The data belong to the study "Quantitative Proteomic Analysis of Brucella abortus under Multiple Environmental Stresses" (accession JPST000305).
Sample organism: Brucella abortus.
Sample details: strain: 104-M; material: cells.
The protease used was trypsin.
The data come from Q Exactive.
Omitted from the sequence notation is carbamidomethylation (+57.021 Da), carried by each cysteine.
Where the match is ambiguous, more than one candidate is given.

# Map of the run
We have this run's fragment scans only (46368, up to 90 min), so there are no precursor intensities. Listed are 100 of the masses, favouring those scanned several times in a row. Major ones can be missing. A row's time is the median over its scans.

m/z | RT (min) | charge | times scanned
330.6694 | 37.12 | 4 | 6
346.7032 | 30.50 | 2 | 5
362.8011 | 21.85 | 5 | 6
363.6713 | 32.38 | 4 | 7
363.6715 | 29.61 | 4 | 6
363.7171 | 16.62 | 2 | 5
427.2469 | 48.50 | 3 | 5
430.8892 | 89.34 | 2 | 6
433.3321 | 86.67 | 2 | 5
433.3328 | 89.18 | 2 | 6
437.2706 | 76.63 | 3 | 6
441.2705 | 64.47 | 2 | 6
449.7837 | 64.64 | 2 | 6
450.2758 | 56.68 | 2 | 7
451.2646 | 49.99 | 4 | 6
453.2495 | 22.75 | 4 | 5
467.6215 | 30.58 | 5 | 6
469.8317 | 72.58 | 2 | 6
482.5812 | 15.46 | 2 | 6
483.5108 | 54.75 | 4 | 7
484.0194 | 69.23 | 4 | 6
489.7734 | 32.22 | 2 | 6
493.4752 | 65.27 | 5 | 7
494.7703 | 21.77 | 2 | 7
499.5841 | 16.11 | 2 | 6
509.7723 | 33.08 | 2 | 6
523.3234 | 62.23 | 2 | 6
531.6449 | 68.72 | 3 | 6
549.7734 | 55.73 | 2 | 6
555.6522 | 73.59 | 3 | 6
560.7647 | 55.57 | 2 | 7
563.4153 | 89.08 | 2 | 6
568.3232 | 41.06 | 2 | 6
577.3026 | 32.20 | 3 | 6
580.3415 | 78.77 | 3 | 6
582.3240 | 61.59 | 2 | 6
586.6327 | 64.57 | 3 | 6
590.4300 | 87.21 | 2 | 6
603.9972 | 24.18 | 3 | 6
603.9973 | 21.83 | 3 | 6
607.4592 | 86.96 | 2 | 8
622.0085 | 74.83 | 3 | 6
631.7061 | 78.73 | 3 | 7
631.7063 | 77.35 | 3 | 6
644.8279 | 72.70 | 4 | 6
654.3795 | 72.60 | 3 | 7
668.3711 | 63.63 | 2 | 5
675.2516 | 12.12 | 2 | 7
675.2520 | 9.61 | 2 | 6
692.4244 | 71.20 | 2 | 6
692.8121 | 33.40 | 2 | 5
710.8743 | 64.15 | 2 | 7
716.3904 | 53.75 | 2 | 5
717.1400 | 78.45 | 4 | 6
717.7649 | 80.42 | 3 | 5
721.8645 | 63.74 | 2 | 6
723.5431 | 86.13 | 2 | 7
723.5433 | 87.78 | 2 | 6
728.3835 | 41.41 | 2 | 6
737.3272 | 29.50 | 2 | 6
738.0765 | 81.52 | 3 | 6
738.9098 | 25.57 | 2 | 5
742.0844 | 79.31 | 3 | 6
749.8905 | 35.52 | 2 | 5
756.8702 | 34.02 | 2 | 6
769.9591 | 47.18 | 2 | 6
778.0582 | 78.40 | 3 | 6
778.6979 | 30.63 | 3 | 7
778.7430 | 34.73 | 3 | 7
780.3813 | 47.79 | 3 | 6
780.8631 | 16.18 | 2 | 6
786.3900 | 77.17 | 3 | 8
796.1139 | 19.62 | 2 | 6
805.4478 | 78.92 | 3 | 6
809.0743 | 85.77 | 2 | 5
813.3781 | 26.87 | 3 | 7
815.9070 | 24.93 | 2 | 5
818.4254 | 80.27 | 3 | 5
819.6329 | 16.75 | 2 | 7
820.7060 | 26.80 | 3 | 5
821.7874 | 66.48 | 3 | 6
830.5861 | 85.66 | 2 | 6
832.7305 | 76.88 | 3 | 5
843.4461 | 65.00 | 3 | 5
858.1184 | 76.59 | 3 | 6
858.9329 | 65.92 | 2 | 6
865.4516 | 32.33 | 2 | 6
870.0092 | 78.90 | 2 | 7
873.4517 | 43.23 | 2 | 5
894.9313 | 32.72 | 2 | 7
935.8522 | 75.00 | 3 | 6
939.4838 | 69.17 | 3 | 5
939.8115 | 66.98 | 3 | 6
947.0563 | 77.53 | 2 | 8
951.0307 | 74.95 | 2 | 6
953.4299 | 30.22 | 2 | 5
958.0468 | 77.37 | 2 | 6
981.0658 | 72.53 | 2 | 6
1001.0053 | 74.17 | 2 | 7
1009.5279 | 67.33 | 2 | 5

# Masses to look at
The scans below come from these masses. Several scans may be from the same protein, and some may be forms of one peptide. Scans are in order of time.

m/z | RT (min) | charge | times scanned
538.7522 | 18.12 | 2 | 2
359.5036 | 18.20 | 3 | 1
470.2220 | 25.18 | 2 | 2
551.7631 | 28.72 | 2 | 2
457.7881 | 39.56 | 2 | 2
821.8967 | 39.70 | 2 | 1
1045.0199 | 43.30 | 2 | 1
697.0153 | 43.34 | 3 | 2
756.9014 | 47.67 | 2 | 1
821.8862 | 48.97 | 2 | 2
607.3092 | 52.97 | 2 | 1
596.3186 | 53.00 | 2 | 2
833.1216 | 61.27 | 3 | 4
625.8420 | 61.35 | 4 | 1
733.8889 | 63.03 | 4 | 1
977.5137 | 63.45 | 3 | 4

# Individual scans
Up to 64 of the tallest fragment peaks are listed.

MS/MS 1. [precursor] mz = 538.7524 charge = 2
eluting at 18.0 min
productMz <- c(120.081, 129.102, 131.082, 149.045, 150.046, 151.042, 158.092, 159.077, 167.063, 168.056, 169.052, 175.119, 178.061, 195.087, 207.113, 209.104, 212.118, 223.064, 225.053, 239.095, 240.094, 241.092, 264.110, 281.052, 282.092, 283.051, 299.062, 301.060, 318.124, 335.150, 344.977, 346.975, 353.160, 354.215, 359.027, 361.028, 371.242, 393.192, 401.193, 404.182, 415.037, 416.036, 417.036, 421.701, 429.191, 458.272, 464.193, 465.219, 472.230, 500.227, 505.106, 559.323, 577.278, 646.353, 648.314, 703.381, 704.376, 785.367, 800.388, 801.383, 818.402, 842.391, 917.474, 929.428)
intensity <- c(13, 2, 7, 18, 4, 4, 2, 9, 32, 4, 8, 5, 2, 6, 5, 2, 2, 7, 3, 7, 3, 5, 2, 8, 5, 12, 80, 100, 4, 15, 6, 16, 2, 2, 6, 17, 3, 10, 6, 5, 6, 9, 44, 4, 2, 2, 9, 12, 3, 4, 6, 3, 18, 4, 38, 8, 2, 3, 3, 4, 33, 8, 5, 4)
Ranked matches:
- FSGHAIECR, 99%
Protein: Biotin carboxylase (accC, Q57DK3)
Fragment ions: imm. F at 120.081; y1-17 at 158.092; y1 at 175.119; a2 at 207.113; y2-17 at 318.124; y2 at 335.150; int SGHA at 353.160; y6^2 at 393.192; a4 at 401.193; y7^2 at 421.701; b4 at 429.191; y3 at 464.193; y8^2 at 465.219; a5 at 472.230; b5 at 500.227; y4 at 577.278; y5 at 648.314; y6 at 785.367; y7 at 842.391; y8 at 929.428

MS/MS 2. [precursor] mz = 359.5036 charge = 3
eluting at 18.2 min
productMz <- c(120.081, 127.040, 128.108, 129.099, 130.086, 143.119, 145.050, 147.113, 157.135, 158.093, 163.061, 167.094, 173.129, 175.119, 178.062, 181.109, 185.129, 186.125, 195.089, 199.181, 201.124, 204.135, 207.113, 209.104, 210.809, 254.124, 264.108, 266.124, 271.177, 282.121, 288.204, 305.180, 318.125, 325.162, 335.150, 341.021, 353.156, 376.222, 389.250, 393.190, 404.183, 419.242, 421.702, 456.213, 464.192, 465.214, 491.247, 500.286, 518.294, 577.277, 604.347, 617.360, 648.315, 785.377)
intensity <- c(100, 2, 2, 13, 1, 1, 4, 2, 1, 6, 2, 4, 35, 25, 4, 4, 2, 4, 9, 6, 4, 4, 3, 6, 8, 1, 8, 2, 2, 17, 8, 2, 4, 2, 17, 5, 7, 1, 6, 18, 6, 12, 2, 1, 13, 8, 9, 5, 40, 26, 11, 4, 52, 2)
The same neutral mass as scan 1, at another charge and at about the same time. The peaks in common include scan 1's y2, y3, y4, y5, y6, y6^2, y7^2 and y8^2.
Ranked matches:
- FSGHAIECR, 99%
Protein: Biotin carboxylase (accC, Q57DK3)
Fragment ions: imm. F at 120.081; int AI-28 at 157.135; y1-17 at 158.093; int GH-28 at 167.094; y1 at 175.119; int HA-28 at 181.109; int AI at 185.129; int GH at 195.089; a2 at 207.113; int HA at 209.104; int SGH-18 at 264.108; int GHA at 266.124; int SGH at 282.121; y2-17 at 318.125; y2 at 335.150; int SGHA at 353.156; y6^2 at 393.190; y7^2 at 421.702; y8-18^2 at 456.213; y3 at 464.192; y8^2 at 465.214; y4 at 577.277; y5 at 648.315; y6 at 785.377

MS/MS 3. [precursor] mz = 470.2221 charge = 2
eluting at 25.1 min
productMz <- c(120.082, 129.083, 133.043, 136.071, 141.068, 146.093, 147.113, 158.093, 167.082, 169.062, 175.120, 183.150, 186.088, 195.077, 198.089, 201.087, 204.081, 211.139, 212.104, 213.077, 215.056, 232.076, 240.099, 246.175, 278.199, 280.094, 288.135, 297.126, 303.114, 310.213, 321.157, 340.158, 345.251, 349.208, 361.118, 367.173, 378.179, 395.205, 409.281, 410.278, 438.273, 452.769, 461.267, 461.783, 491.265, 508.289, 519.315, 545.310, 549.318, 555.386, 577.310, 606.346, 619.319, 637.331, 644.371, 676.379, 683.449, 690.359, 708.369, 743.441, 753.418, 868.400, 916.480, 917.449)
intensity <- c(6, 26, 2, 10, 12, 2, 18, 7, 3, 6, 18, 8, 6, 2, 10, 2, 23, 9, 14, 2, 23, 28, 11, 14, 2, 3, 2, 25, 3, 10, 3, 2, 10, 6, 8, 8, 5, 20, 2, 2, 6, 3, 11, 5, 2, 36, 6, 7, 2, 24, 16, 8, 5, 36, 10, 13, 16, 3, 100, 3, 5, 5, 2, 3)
Ranked matches:
- ACAELGYR, 99%
Protein: Biotin carboxylase (accC, Q57DK3)
Fragment ions: imm. C(cam) at 133.043; y1-17 at 158.093; y1 at 175.120; int AE at 201.087; a2 at 204.081; b2 at 232.076; b3 at 303.114; y2-17 at 321.157; int CAE at 361.118; y3-17 at 378.179; y3 at 395.205; y4-17 at 491.265; y4 at 508.289; y5-18 at 619.319; y5 at 637.331; y6-18 at 690.359; y6 at 708.369; y7 at 868.400

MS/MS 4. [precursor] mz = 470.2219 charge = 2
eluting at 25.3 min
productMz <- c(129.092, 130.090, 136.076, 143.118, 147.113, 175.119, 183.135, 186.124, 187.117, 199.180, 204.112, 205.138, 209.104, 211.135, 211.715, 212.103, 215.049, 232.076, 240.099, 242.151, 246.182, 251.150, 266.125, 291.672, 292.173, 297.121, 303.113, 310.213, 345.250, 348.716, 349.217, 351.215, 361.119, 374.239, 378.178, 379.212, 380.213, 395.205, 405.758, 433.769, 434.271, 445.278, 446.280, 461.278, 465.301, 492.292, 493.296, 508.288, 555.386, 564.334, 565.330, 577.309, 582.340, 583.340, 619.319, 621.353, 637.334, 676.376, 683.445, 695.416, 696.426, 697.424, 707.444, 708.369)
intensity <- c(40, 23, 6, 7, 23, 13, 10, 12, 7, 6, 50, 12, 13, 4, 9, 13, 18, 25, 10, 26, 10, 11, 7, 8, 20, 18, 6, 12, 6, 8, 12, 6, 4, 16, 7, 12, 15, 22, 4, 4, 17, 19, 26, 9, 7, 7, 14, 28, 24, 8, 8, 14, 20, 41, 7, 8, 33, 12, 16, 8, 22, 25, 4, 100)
Same precursor as scan 3 and at about the same time. Recurring here: that scan's b2, b3, y1, y3, y4, y5 and y6.
Ranked matches:
- ACAELGYR, 99%
Protein: Biotin carboxylase (accC, Q57DK3)
Fragment ions: imm. Y at 136.076; y1 at 175.119; b2 at 232.076; b3 at 303.113; int CAE at 361.119; y3-17 at 378.178; y3 at 395.205; y4 at 508.288; y5-18 at 619.319; y5 at 637.334; y6 at 708.369

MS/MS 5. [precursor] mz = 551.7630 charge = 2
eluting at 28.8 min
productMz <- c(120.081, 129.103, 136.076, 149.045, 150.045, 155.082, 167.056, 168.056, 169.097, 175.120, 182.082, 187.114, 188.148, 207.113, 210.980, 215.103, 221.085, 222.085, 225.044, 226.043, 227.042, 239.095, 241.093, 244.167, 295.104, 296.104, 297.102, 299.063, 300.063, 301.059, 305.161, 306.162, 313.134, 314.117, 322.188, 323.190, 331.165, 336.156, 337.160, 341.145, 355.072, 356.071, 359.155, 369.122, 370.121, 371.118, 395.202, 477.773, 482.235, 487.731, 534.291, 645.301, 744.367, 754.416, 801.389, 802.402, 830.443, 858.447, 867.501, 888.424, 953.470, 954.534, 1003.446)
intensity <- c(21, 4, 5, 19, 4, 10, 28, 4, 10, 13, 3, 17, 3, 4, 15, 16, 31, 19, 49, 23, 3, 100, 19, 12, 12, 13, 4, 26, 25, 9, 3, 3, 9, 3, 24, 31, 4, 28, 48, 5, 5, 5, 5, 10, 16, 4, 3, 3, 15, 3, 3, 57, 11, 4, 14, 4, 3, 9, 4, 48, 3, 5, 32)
Ranked matches:
- VDSGVYSGYR, 99%
Protein: Biotin carboxylase (accC, Q57DK3)
Fragment ions: imm. Y at 136.076; y1 at 175.120; b2 at 215.103; b4-18 at 341.145; b4 at 359.155; y3 at 395.202; y4 at 482.235; y5 at 645.301; y6 at 744.367; y7 at 801.389; y8 at 888.424; y9 at 1003.446

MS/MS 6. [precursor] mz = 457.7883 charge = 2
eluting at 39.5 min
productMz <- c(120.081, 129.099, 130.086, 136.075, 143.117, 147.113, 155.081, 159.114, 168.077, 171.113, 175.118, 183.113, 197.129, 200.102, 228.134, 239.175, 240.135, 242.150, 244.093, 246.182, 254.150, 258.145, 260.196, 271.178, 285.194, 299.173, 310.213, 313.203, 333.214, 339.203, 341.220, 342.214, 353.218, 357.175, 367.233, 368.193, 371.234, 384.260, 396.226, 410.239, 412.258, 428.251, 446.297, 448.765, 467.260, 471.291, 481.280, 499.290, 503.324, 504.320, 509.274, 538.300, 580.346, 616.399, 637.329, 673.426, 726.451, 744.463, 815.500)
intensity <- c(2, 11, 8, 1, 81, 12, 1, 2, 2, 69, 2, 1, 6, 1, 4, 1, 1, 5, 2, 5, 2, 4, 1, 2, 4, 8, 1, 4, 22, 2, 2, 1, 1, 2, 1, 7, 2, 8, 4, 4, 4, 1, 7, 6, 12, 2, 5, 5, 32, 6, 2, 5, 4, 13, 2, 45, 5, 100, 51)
Ranked matches:
- VAAGLGLSVK, 99%
Protein: Biotin carboxylase (accC, Q57DK3)
Fragment ions: y1-17 at 130.086; a2 at 143.117; y1 at 147.113; b2 at 171.113; int AAG at 200.102; int GLG at 228.134; int GLS-18 at 240.135; b3 at 242.150; y2 at 246.182; int GLS at 258.145; a4 at 271.178; b4 at 299.173; y3 at 333.214; int GLGL at 341.220; a5 at 384.260; b5 at 412.258; y4 at 446.297; y5 at 503.324; y6 at 616.399; y7 at 673.426; y8-18 at 726.451; y8 at 744.463; y9 at 815.500

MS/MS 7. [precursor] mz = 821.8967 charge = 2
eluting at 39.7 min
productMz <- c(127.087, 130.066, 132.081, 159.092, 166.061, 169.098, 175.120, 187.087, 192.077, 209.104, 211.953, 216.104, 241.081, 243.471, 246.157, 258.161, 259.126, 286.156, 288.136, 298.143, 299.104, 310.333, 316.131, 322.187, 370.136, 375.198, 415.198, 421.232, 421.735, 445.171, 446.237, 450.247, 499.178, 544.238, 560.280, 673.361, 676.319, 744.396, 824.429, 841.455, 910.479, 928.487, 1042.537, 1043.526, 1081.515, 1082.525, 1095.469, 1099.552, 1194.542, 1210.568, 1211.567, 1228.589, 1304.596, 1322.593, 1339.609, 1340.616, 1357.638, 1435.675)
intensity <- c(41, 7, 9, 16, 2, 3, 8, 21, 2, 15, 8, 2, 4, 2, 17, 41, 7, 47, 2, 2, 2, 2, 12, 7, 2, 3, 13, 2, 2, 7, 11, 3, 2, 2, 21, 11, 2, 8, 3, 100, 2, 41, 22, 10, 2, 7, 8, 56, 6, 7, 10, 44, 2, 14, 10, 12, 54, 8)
Ranked matches:
- VWEEGNSPALNAEAR, 99%
Protein: Biotin carboxylase (accC, Q57DK3)
Fragment ions: imm. W at 159.092; int PA at 169.098; y1 at 175.120; y2 at 246.157; a2 at 258.161; b2 at 286.156; int WE-28 at 288.136; int WE at 316.131; y3 at 375.198; b3 at 415.198; y8^2 at 421.232; y8^2 13C at 421.735; int WEE at 445.171; y4 at 446.237; b4 at 544.238; y5 at 560.280; y6 at 673.361; y7 at 744.396; y8-17 at 824.429; y8 at 841.455; y9-18 at 910.479; y9 at 928.487; y10 at 1042.537; y11-17 at 1082.525; y11 at 1099.552; y12-17 at 1211.567; y12 at 1228.589; y13-17 at 1340.616; y13 at 1357.638

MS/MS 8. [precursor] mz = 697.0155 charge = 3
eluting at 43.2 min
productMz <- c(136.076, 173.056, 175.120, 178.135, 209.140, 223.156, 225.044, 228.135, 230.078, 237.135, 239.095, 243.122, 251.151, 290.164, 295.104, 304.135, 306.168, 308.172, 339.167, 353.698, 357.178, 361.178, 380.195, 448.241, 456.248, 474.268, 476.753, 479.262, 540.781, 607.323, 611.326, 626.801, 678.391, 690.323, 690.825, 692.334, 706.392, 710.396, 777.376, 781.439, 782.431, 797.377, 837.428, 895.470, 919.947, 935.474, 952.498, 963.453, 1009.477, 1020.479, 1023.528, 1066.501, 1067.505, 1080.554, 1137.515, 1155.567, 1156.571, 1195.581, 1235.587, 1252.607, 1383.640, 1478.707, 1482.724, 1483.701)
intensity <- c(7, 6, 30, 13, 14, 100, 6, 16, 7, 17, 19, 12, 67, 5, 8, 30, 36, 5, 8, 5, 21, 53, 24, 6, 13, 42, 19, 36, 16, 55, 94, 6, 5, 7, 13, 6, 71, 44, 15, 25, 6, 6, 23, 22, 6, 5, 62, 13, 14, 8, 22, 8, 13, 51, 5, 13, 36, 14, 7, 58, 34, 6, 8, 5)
Ranked matches:
- HIEVQVMGDGAGNAVHLGER, 99%
Protein: Biotin carboxylase (accC, Q57DK3)
Fragment ions: int GD at 173.056; y1 at 175.120; int VH-28 at 209.140; a2 at 223.156; int VQ at 228.135; int GDG at 230.078; int VH at 237.135; b2 at 251.151; y5^2 at 306.168; int AVH at 308.172; int EVQ-18 at 339.167; b6^2 at 353.698; int EVQ at 357.178; b3 at 380.195; y8^2 at 448.241; int EVQV at 456.248; y4 at 474.268; y9^2 at 476.753; b4 at 479.262; y11^2 at 540.781; b5 at 607.323; y5 at 611.326; y13^2 at 626.801; a6 at 678.391; b14^2 at 690.323; y14^2 at 692.334; b6 at 706.392; y6 at 710.396; y7 at 781.439; y16-17^2 at 797.377; b7 at 837.428; y8 at 895.470; y18^2 at 919.947; y9-17 at 935.474; y9 at 952.498; b9 at 1009.477; y10 at 1023.528; b10 at 1066.501; y11 at 1080.554; y12 at 1195.581; y13-17 at 1235.587; y13 at 1252.607; y14 at 1383.640; b15 at 1478.707; y15 at 1482.724

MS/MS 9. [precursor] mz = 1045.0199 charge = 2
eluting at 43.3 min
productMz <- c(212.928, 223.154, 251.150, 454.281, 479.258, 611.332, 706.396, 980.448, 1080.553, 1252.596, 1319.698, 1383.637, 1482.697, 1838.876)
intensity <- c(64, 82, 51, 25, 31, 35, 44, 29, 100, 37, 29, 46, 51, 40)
Same neutral mass as scan 8, at another charge and at about the same time. The peaks in common include that scan's b2, b4, b6, y5, y11, y13, y14 and y15.
Ranked matches:
- HIEVQVMGDGAGNAVHLGER, 90%
Protein: Biotin carboxylase (accC, Q57DK3)
Fragment ions: a2 at 223.154; b2 at 251.150; b4 at 479.258; y5 at 611.332; b6 at 706.396; y11 at 1080.553; y13 at 1252.596; y14 at 1383.637; y15 at 1482.697; y18 at 1838.876

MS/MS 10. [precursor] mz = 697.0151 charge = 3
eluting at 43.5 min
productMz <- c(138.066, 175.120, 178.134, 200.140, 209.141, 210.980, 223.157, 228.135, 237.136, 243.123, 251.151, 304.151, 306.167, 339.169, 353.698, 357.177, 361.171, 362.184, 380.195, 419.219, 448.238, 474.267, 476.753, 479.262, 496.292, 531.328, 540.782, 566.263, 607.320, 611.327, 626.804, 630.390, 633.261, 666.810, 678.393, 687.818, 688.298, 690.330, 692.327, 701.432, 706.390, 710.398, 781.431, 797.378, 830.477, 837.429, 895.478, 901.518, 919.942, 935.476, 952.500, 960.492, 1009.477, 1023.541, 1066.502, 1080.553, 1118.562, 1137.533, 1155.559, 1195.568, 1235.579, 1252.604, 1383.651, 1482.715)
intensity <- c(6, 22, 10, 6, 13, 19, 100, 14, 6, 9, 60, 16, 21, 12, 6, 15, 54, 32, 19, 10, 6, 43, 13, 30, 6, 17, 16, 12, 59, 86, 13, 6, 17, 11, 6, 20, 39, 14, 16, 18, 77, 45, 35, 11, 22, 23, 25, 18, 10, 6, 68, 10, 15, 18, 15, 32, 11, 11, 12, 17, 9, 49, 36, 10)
Same precursor as scan 8 and at about the same time. The peaks in common include scan 8's y11, y11^2, y13, y13^2, y14, y14^2, y15 and y18^2.
Ranked matches:
- HIEVQVMGDGAGNAVHLGER, 99%
Protein: Biotin carboxylase (accC, Q57DK3)
Fragment ions: y1 at 175.120; int VQ-28 at 200.140; int VH-28 at 209.141; a2 at 223.157; int VQ at 228.135; int VH at 237.136; b2 at 251.151; y5^2 at 306.167; int EVQ-18 at 339.169; b6^2 at 353.698; int EVQ at 357.177; b3-18 at 362.184; b3 at 380.195; b7^2 at 419.219; y8^2 at 448.238; y4 at 474.267; y9^2 at 476.753; b4 at 479.262; y11^2 at 540.782; b5 at 607.320; y5 at 611.327; y13^2 at 626.804; a6 at 678.393; b14^2 at 690.330; y14^2 at 692.327; b6 at 706.390; y6 at 710.398; y7 at 781.431; y16-17^2 at 797.378; b7 at 837.429; y8 at 895.478; y18^2 at 919.942; y9-17 at 935.476; y9 at 952.500; b9 at 1009.477; y10 at 1023.541; b10 at 1066.502; y11 at 1080.553; b11 at 1137.533; y13-17 at 1235.579; y13 at 1252.604; y14 at 1383.651; y15 at 1482.715

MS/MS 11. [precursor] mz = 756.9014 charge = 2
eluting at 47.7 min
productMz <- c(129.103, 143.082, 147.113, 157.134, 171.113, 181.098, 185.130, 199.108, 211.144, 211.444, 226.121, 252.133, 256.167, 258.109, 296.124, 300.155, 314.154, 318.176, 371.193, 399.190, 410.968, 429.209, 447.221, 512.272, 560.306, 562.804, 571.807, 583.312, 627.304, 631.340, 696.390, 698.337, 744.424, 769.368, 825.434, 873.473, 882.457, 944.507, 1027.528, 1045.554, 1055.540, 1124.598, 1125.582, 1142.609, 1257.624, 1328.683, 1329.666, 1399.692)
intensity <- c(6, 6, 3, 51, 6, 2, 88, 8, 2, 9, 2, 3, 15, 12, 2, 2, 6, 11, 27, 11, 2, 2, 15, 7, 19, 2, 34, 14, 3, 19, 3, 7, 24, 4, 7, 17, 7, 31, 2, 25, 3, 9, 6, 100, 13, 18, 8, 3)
Ranked matches:
- LAADPTAELALEGNK, 99%
Protein: Cytochrome bd ubiquinol oxidase subunit X (cydX, Q2YKD6)
Fragment ions: y1-18 at 129.103; int AA at 143.082; y1 at 147.113; a2 at 157.134; int PT-28 at 171.113; int PT-18 at 181.098; b2 at 185.130; int PT at 199.108; b3 at 256.167; int AAD at 258.109; int LEG at 300.155; y3 at 318.176; b4 at 371.193; int PTAE at 399.190; y4-18 at 429.209; y4 at 447.221; int PTAEL at 512.272; y5 at 560.306; y11-18^2 at 562.804; y11^2 at 571.807; int PTAELA at 583.312; y6 at 631.340; y7 at 744.424; b8 at 769.368; y8 at 873.473; b9 at 882.457; y9 at 944.507; y10-18 at 1027.528; y10 at 1045.554; y11-18 at 1124.598; y11-17 at 1125.582; y11 at 1142.609; y12 at 1257.624; y13 at 1328.683; y14 at 1399.692

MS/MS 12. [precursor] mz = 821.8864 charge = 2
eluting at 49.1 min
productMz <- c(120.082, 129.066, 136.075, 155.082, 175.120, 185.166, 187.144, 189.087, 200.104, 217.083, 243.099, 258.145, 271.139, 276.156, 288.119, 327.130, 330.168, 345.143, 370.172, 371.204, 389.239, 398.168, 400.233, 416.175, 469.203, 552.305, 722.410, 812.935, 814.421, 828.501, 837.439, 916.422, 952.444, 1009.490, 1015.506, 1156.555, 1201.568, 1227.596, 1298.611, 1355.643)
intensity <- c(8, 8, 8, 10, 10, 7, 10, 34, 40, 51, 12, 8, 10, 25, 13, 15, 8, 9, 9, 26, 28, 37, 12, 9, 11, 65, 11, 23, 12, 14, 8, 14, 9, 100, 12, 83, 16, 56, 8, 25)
Ranked matches:
- SEAGAAFGDDAVYIEK, 99%
Protein: Biotin carboxylase (accC, Q57DK3)
Fragment ions: imm. F at 120.082; int AG at 129.066; imm. Y at 136.075; a2 at 189.087; int AGA at 200.104; b2 at 217.083; y2-18 at 258.145; int AGAA at 271.139; y2 at 276.156; b3 at 288.119; b4-18 at 327.130; b4 at 345.143; y3 at 389.239; b5-18 at 398.168; b5 at 416.175; b6-18 at 469.203; y4 at 552.305; y6 at 722.410; y7 at 837.439; y9 at 1009.490; y10 at 1156.555; y11 at 1227.596; y12 at 1298.611; y13 at 1355.643
Probably mixed in: TLDIDAVQEQMPQR (2+, m/z 822.41): y1 at 175.120; b3 at 330.168; y3 at 400.233; y8 at 1015.506; y10 at 1201.568

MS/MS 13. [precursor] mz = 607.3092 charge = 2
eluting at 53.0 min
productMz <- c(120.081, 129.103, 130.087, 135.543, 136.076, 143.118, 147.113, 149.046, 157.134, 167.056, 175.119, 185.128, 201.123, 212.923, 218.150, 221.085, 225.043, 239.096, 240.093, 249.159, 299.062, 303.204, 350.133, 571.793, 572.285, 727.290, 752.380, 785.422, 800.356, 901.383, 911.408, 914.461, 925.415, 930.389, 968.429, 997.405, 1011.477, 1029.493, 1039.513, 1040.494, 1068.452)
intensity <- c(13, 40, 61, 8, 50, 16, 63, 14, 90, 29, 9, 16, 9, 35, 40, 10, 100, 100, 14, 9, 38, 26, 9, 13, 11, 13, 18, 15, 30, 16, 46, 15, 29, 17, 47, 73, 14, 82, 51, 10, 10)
Ranked matches:
- ALDEFVVDGVK + a sodium ion in place of a proton (+21.982 Da) (site open), 90%
Protein: Biotin carboxylase (accC, Q57DK3)
Fragment ions: imm. F at 120.081; y1-18 at 129.103; y1-17 at 130.087; y1 at 147.113; a2 at 157.134; b2 at 185.128; y3 at 303.204; y10^2 at 571.793; y7 at 785.422; b8 at 911.408; y8 at 914.461; b9 at 968.429; y9-18 at 1011.477; y9 at 1029.493

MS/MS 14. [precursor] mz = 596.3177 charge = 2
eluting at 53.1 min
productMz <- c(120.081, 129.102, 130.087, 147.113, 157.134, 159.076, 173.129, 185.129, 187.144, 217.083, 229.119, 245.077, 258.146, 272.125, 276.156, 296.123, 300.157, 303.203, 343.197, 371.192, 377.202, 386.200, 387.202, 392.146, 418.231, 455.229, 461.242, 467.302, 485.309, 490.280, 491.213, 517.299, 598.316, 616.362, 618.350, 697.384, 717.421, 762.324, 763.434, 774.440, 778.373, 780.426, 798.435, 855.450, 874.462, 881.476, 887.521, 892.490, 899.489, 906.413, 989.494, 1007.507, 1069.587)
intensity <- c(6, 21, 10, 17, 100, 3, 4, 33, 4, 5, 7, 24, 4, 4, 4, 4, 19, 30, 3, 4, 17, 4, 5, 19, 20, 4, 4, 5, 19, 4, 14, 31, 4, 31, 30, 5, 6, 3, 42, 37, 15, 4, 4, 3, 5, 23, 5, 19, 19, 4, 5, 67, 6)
Compared with scan 13, this peptide measures about 21.98 Da lighter. Shared peaks include that scan's b2, y1 and y3. Shifted by that mass: scan 13's y7 to 763.434, y8 to 892.490, y9 to 1007.507.
Ranked matches:
- ALDEFVVDGVK, 99%
Protein: Biotin carboxylase (accC, Q57DK3)
Fragment ions: imm. F at 120.081; y1-18 at 129.102; y1-17 at 130.087; y1 at 147.113; a2 at 157.134; b2 at 185.129; int DE-28 at 217.083; int LD at 229.119; int DE at 245.077; int VDG at 272.125; b3 at 300.157; y3 at 303.203; int VVDG at 371.192; int DEF at 392.146; y4 at 418.231; int FVVD at 461.242; int DEFV at 491.213; y5 at 517.299; y6 at 616.362; y7 at 763.434; y8-18 at 874.462; y8 at 892.490; y9-18 at 989.494; y9 at 1007.507
Probably mixed in: KGVSLPDTTLGVGALTEK (3+, m/z 596.00): y2 at 276.156; y3 at 377.202; b5 at 485.309; y6 at 618.350; y7 at 717.421; y8 at 774.440; b8 at 798.435; y9 at 887.521; b9 at 899.489; b11 at 1069.587

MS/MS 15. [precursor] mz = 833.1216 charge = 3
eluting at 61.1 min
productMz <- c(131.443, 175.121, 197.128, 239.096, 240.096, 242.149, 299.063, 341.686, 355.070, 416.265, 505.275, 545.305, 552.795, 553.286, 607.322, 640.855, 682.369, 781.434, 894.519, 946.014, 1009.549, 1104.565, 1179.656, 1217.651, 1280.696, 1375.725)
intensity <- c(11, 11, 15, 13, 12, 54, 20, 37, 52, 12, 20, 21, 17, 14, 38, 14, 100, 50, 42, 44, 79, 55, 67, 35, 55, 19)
Ranked matches:
- LQVEHPVTEAITGIDLVHEQIR, 99%
Protein: Biotin carboxylase (accC, Q57DK3)
Fragment ions: y1 at 175.121; int PV at 197.128; b2 at 242.149; y5^2 at 341.686; y3 at 416.265; y8^2 at 505.275; y4 at 545.305; b10^2 at 552.795; b5 at 607.322; y11^2 at 640.855; y5 at 682.369; y6 at 781.434; y7 at 894.519; y17^2 at 946.014; y8 at 1009.549; b10 at 1104.565; y10 at 1179.656; b11 at 1217.651; y11 at 1280.696; b13 at 1375.725

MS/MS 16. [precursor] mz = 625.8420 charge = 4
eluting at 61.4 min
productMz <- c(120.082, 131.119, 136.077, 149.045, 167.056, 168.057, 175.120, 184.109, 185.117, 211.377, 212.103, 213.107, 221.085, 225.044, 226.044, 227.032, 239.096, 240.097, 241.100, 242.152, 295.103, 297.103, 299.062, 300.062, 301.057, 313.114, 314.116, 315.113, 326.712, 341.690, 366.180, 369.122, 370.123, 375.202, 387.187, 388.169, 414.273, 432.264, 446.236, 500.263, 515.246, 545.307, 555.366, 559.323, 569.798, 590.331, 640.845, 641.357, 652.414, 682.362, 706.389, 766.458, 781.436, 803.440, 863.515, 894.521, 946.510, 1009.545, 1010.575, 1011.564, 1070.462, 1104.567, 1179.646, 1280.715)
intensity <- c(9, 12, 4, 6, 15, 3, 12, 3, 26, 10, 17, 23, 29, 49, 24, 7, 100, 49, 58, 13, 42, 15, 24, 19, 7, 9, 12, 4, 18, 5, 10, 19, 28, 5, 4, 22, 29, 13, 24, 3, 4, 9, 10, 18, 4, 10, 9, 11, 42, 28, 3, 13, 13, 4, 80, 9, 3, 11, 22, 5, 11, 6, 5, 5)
Ranked matches:
- LQVEHPVTEAITGIDLVHEQIR at M+3, 90%
Protein: Biotin carboxylase (accC, Q57DK3)
Fragment ions: y1 at 175.120; b2 at 242.152; y5^2 at 341.690; y4 at 545.307; y10^2 at 590.331; y11^2 at 640.845; y5 at 682.362; y6 at 781.436; b7 at 803.440; y7 at 894.521; y8 at 1009.545; b10 at 1104.567; y10 at 1179.646; y11 at 1280.715

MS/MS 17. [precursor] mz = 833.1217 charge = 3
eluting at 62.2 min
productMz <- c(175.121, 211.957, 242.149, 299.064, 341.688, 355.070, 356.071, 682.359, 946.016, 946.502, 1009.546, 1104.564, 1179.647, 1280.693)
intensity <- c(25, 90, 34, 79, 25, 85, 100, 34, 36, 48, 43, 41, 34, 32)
The same precursor as scan 15. Shared peaks include scan 15's b10, y1, y5, y5^2, y8, y10, y11 and y17^2.
Ranked matches:
- LQVEHPVTEAITGIDLVHEQIR, 90%
Protein: Biotin carboxylase (accC, Q57DK3)
Fragment ions: y1 at 175.121; b2 at 242.149; y5^2 at 341.688; y5 at 682.359; y17^2 at 946.016; y8 at 1009.546; b10 at 1104.564; y10 at 1179.647; y11 at 1280.693

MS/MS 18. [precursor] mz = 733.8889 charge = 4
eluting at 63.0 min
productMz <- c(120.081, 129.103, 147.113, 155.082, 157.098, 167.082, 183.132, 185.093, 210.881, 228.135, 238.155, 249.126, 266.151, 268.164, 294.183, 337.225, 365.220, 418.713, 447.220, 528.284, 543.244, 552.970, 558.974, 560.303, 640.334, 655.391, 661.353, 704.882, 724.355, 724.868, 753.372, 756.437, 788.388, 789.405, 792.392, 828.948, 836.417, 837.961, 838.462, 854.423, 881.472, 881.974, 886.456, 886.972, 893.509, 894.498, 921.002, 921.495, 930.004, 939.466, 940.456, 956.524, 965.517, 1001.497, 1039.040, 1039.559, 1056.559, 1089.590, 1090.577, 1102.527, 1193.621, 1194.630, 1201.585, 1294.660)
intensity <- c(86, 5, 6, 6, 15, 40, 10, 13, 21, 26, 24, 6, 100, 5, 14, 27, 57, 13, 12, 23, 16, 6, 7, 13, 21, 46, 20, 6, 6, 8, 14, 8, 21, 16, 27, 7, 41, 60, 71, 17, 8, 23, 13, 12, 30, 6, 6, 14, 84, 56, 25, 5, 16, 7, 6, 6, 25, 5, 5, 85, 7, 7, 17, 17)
Ranked matches:
- INAEDPLTFAPSPGLITHYHTPGGLGVR at M+2, 99%
Protein: Biotin carboxylase (accC, Q57DK3)
Fragment ions: imm. F at 120.081; int GV-28 at 129.103; int PG at 155.082; int GV at 157.098; int PS-18 at 167.082; int PS at 185.093; b2 at 228.135; int TF at 249.126; int PGL at 268.164; b5 at 543.244; y16^3 at 558.974; y7 at 655.391; b7 at 753.372; y8 at 756.437; y16-18^2 at 828.948; b8-18 at 836.417; y16^2 at 837.961; y16^2 13C at 838.462; b8 at 854.423; y17^2 at 881.472; y17^2 13C at 881.974; b26^3 at 886.456; y9 at 893.509; y18-18^2 at 921.002; y18-17^2 at 921.495; y18^2 at 930.004; y19-18^2 at 956.524; y19^2 at 965.517; b9 at 1001.497; y20^2 at 1039.040; y10 at 1056.559; y21^2 at 1089.590; y11 at 1193.621; y23^2 at 1194.630; y12 at 1294.660

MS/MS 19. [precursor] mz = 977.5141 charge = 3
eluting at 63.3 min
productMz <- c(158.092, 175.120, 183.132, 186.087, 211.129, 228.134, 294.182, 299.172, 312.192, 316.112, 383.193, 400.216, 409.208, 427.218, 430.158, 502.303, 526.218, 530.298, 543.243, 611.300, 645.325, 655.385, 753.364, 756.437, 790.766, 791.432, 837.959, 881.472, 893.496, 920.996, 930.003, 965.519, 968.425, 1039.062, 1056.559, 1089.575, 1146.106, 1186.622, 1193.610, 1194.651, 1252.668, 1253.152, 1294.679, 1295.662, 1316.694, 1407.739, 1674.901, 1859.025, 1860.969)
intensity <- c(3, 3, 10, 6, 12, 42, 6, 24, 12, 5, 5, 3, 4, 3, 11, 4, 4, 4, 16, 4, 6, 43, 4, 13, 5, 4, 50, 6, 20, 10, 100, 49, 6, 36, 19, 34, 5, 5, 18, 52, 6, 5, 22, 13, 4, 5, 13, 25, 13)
Ranked matches:
- INAEDPLTFAPSPGLITHYHTPGGLGVR, 99%
Protein: Biotin carboxylase (accC, Q57DK3)
Fragment ions: y1-17 at 158.092; y1 at 175.120; int NA at 186.087; b2 at 228.134; int PLT-18 at 294.182; b3 at 299.172; int PLT at 312.192; int AED at 316.112; int DPLT at 427.218; int NAED at 430.158; b5-17 at 526.218; int PLTFA at 530.298; b5 at 543.243; y7 at 655.385; b7 at 753.364; y8 at 756.437; y16^2 at 837.959; y17^2 at 881.472; y9 at 893.496; y18-18^2 at 920.996; y18^2 at 930.003; y19^2 at 965.519; y20^2 at 1039.062; y10 at 1056.559; y21^2 at 1089.575; y22^2 at 1146.106; y11 at 1193.610; y23^2 at 1194.651; y12 at 1294.679; y25^2 at 1316.694; y13 at 1407.739; y16 at 1674.901; y18 at 1859.025

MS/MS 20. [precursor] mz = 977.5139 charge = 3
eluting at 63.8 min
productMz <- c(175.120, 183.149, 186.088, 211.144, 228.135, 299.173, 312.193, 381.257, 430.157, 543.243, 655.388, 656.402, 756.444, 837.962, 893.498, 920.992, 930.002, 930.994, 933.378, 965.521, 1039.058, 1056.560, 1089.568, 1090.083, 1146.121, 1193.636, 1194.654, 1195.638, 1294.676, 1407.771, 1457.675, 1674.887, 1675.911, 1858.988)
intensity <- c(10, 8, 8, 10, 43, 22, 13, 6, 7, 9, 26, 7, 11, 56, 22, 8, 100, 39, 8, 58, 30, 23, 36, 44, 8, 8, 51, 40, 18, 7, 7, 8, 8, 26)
The same precursor as scan 19 and at about the same time. The peaks in common include that scan's y16^2, y18, y18^2, y19^2, y20^2, y21^2, y22^2 and y23^2.
Ranked matches:
- INAEDPLTFAPSPGLITHYHTPGGLGVR, 99%
Protein: Biotin carboxylase (accC, Q57DK3)
Fragment ions: y1 at 175.120; int PL-28 at 183.149; int NA at 186.088; int PL at 211.144; b2 at 228.135; b3 at 299.173; int PLT at 312.193; int NAED at 430.157; b5 at 543.243; y7 at 655.388; y8 at 756.444; y16^2 at 837.962; y9 at 893.498; y18-18^2 at 920.992; y18^2 at 930.002; y19^2 at 965.521; y20^2 at 1039.058; y10 at 1056.560; y21^2 at 1089.568; y22^2 at 1146.121; y11 at 1193.636; y23^2 at 1194.654; y12 at 1294.676; y13 at 1407.771; y18 at 1858.988

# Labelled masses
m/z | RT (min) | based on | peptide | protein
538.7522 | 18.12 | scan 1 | FSGHAIECR | accC
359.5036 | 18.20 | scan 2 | FSGHAIECR | accC
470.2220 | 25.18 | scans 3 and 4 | ACAELGYR | accC
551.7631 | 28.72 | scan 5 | VDSGVYSGYR | accC
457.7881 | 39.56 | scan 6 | VAAGLGLSVK | accC
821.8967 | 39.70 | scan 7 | VWEEGNSPALNAEAR | accC
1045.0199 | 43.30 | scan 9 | HIEVQVMGDGAGNAVHLGER | accC
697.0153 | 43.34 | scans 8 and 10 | HIEVQVMGDGAGNAVHLGER | accC
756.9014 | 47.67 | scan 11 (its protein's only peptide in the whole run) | LAADPTAELALEGNK | cydX (rests on one peptide)
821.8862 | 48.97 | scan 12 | SEAGAAFGDDAVYIEK | accC
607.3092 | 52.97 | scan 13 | ALDEFVVDGVK, carrying a sodium ion in place of a proton (+21.982 Da) at an undetermined site | accC
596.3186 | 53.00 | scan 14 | ALDEFVVDGVK | accC
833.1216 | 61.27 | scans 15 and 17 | LQVEHPVTEAITGIDLVHEQIR | accC
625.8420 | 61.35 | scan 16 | LQVEHPVTEAITGIDLVHEQIR at M+3 | accC
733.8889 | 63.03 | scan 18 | INAEDPLTFAPSPGLITHYHTPGGLGVR at M+2 | accC
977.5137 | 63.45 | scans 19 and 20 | INAEDPLTFAPSPGLITHYHTPGGLGVR | accC

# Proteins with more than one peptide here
- Scans 1, 2, 3, 4, 5, 6, 7, 8, 9, 10, 12, 13, 14, 15, 16, 17, 18, 19 and 20: 10 peptides of Biotin carboxylase (accC, Q57DK3). These scans cover residues 186-201, 208-227, 238-252, 262-269, 292-323, 329-375 and 404-414 of its 452 residues.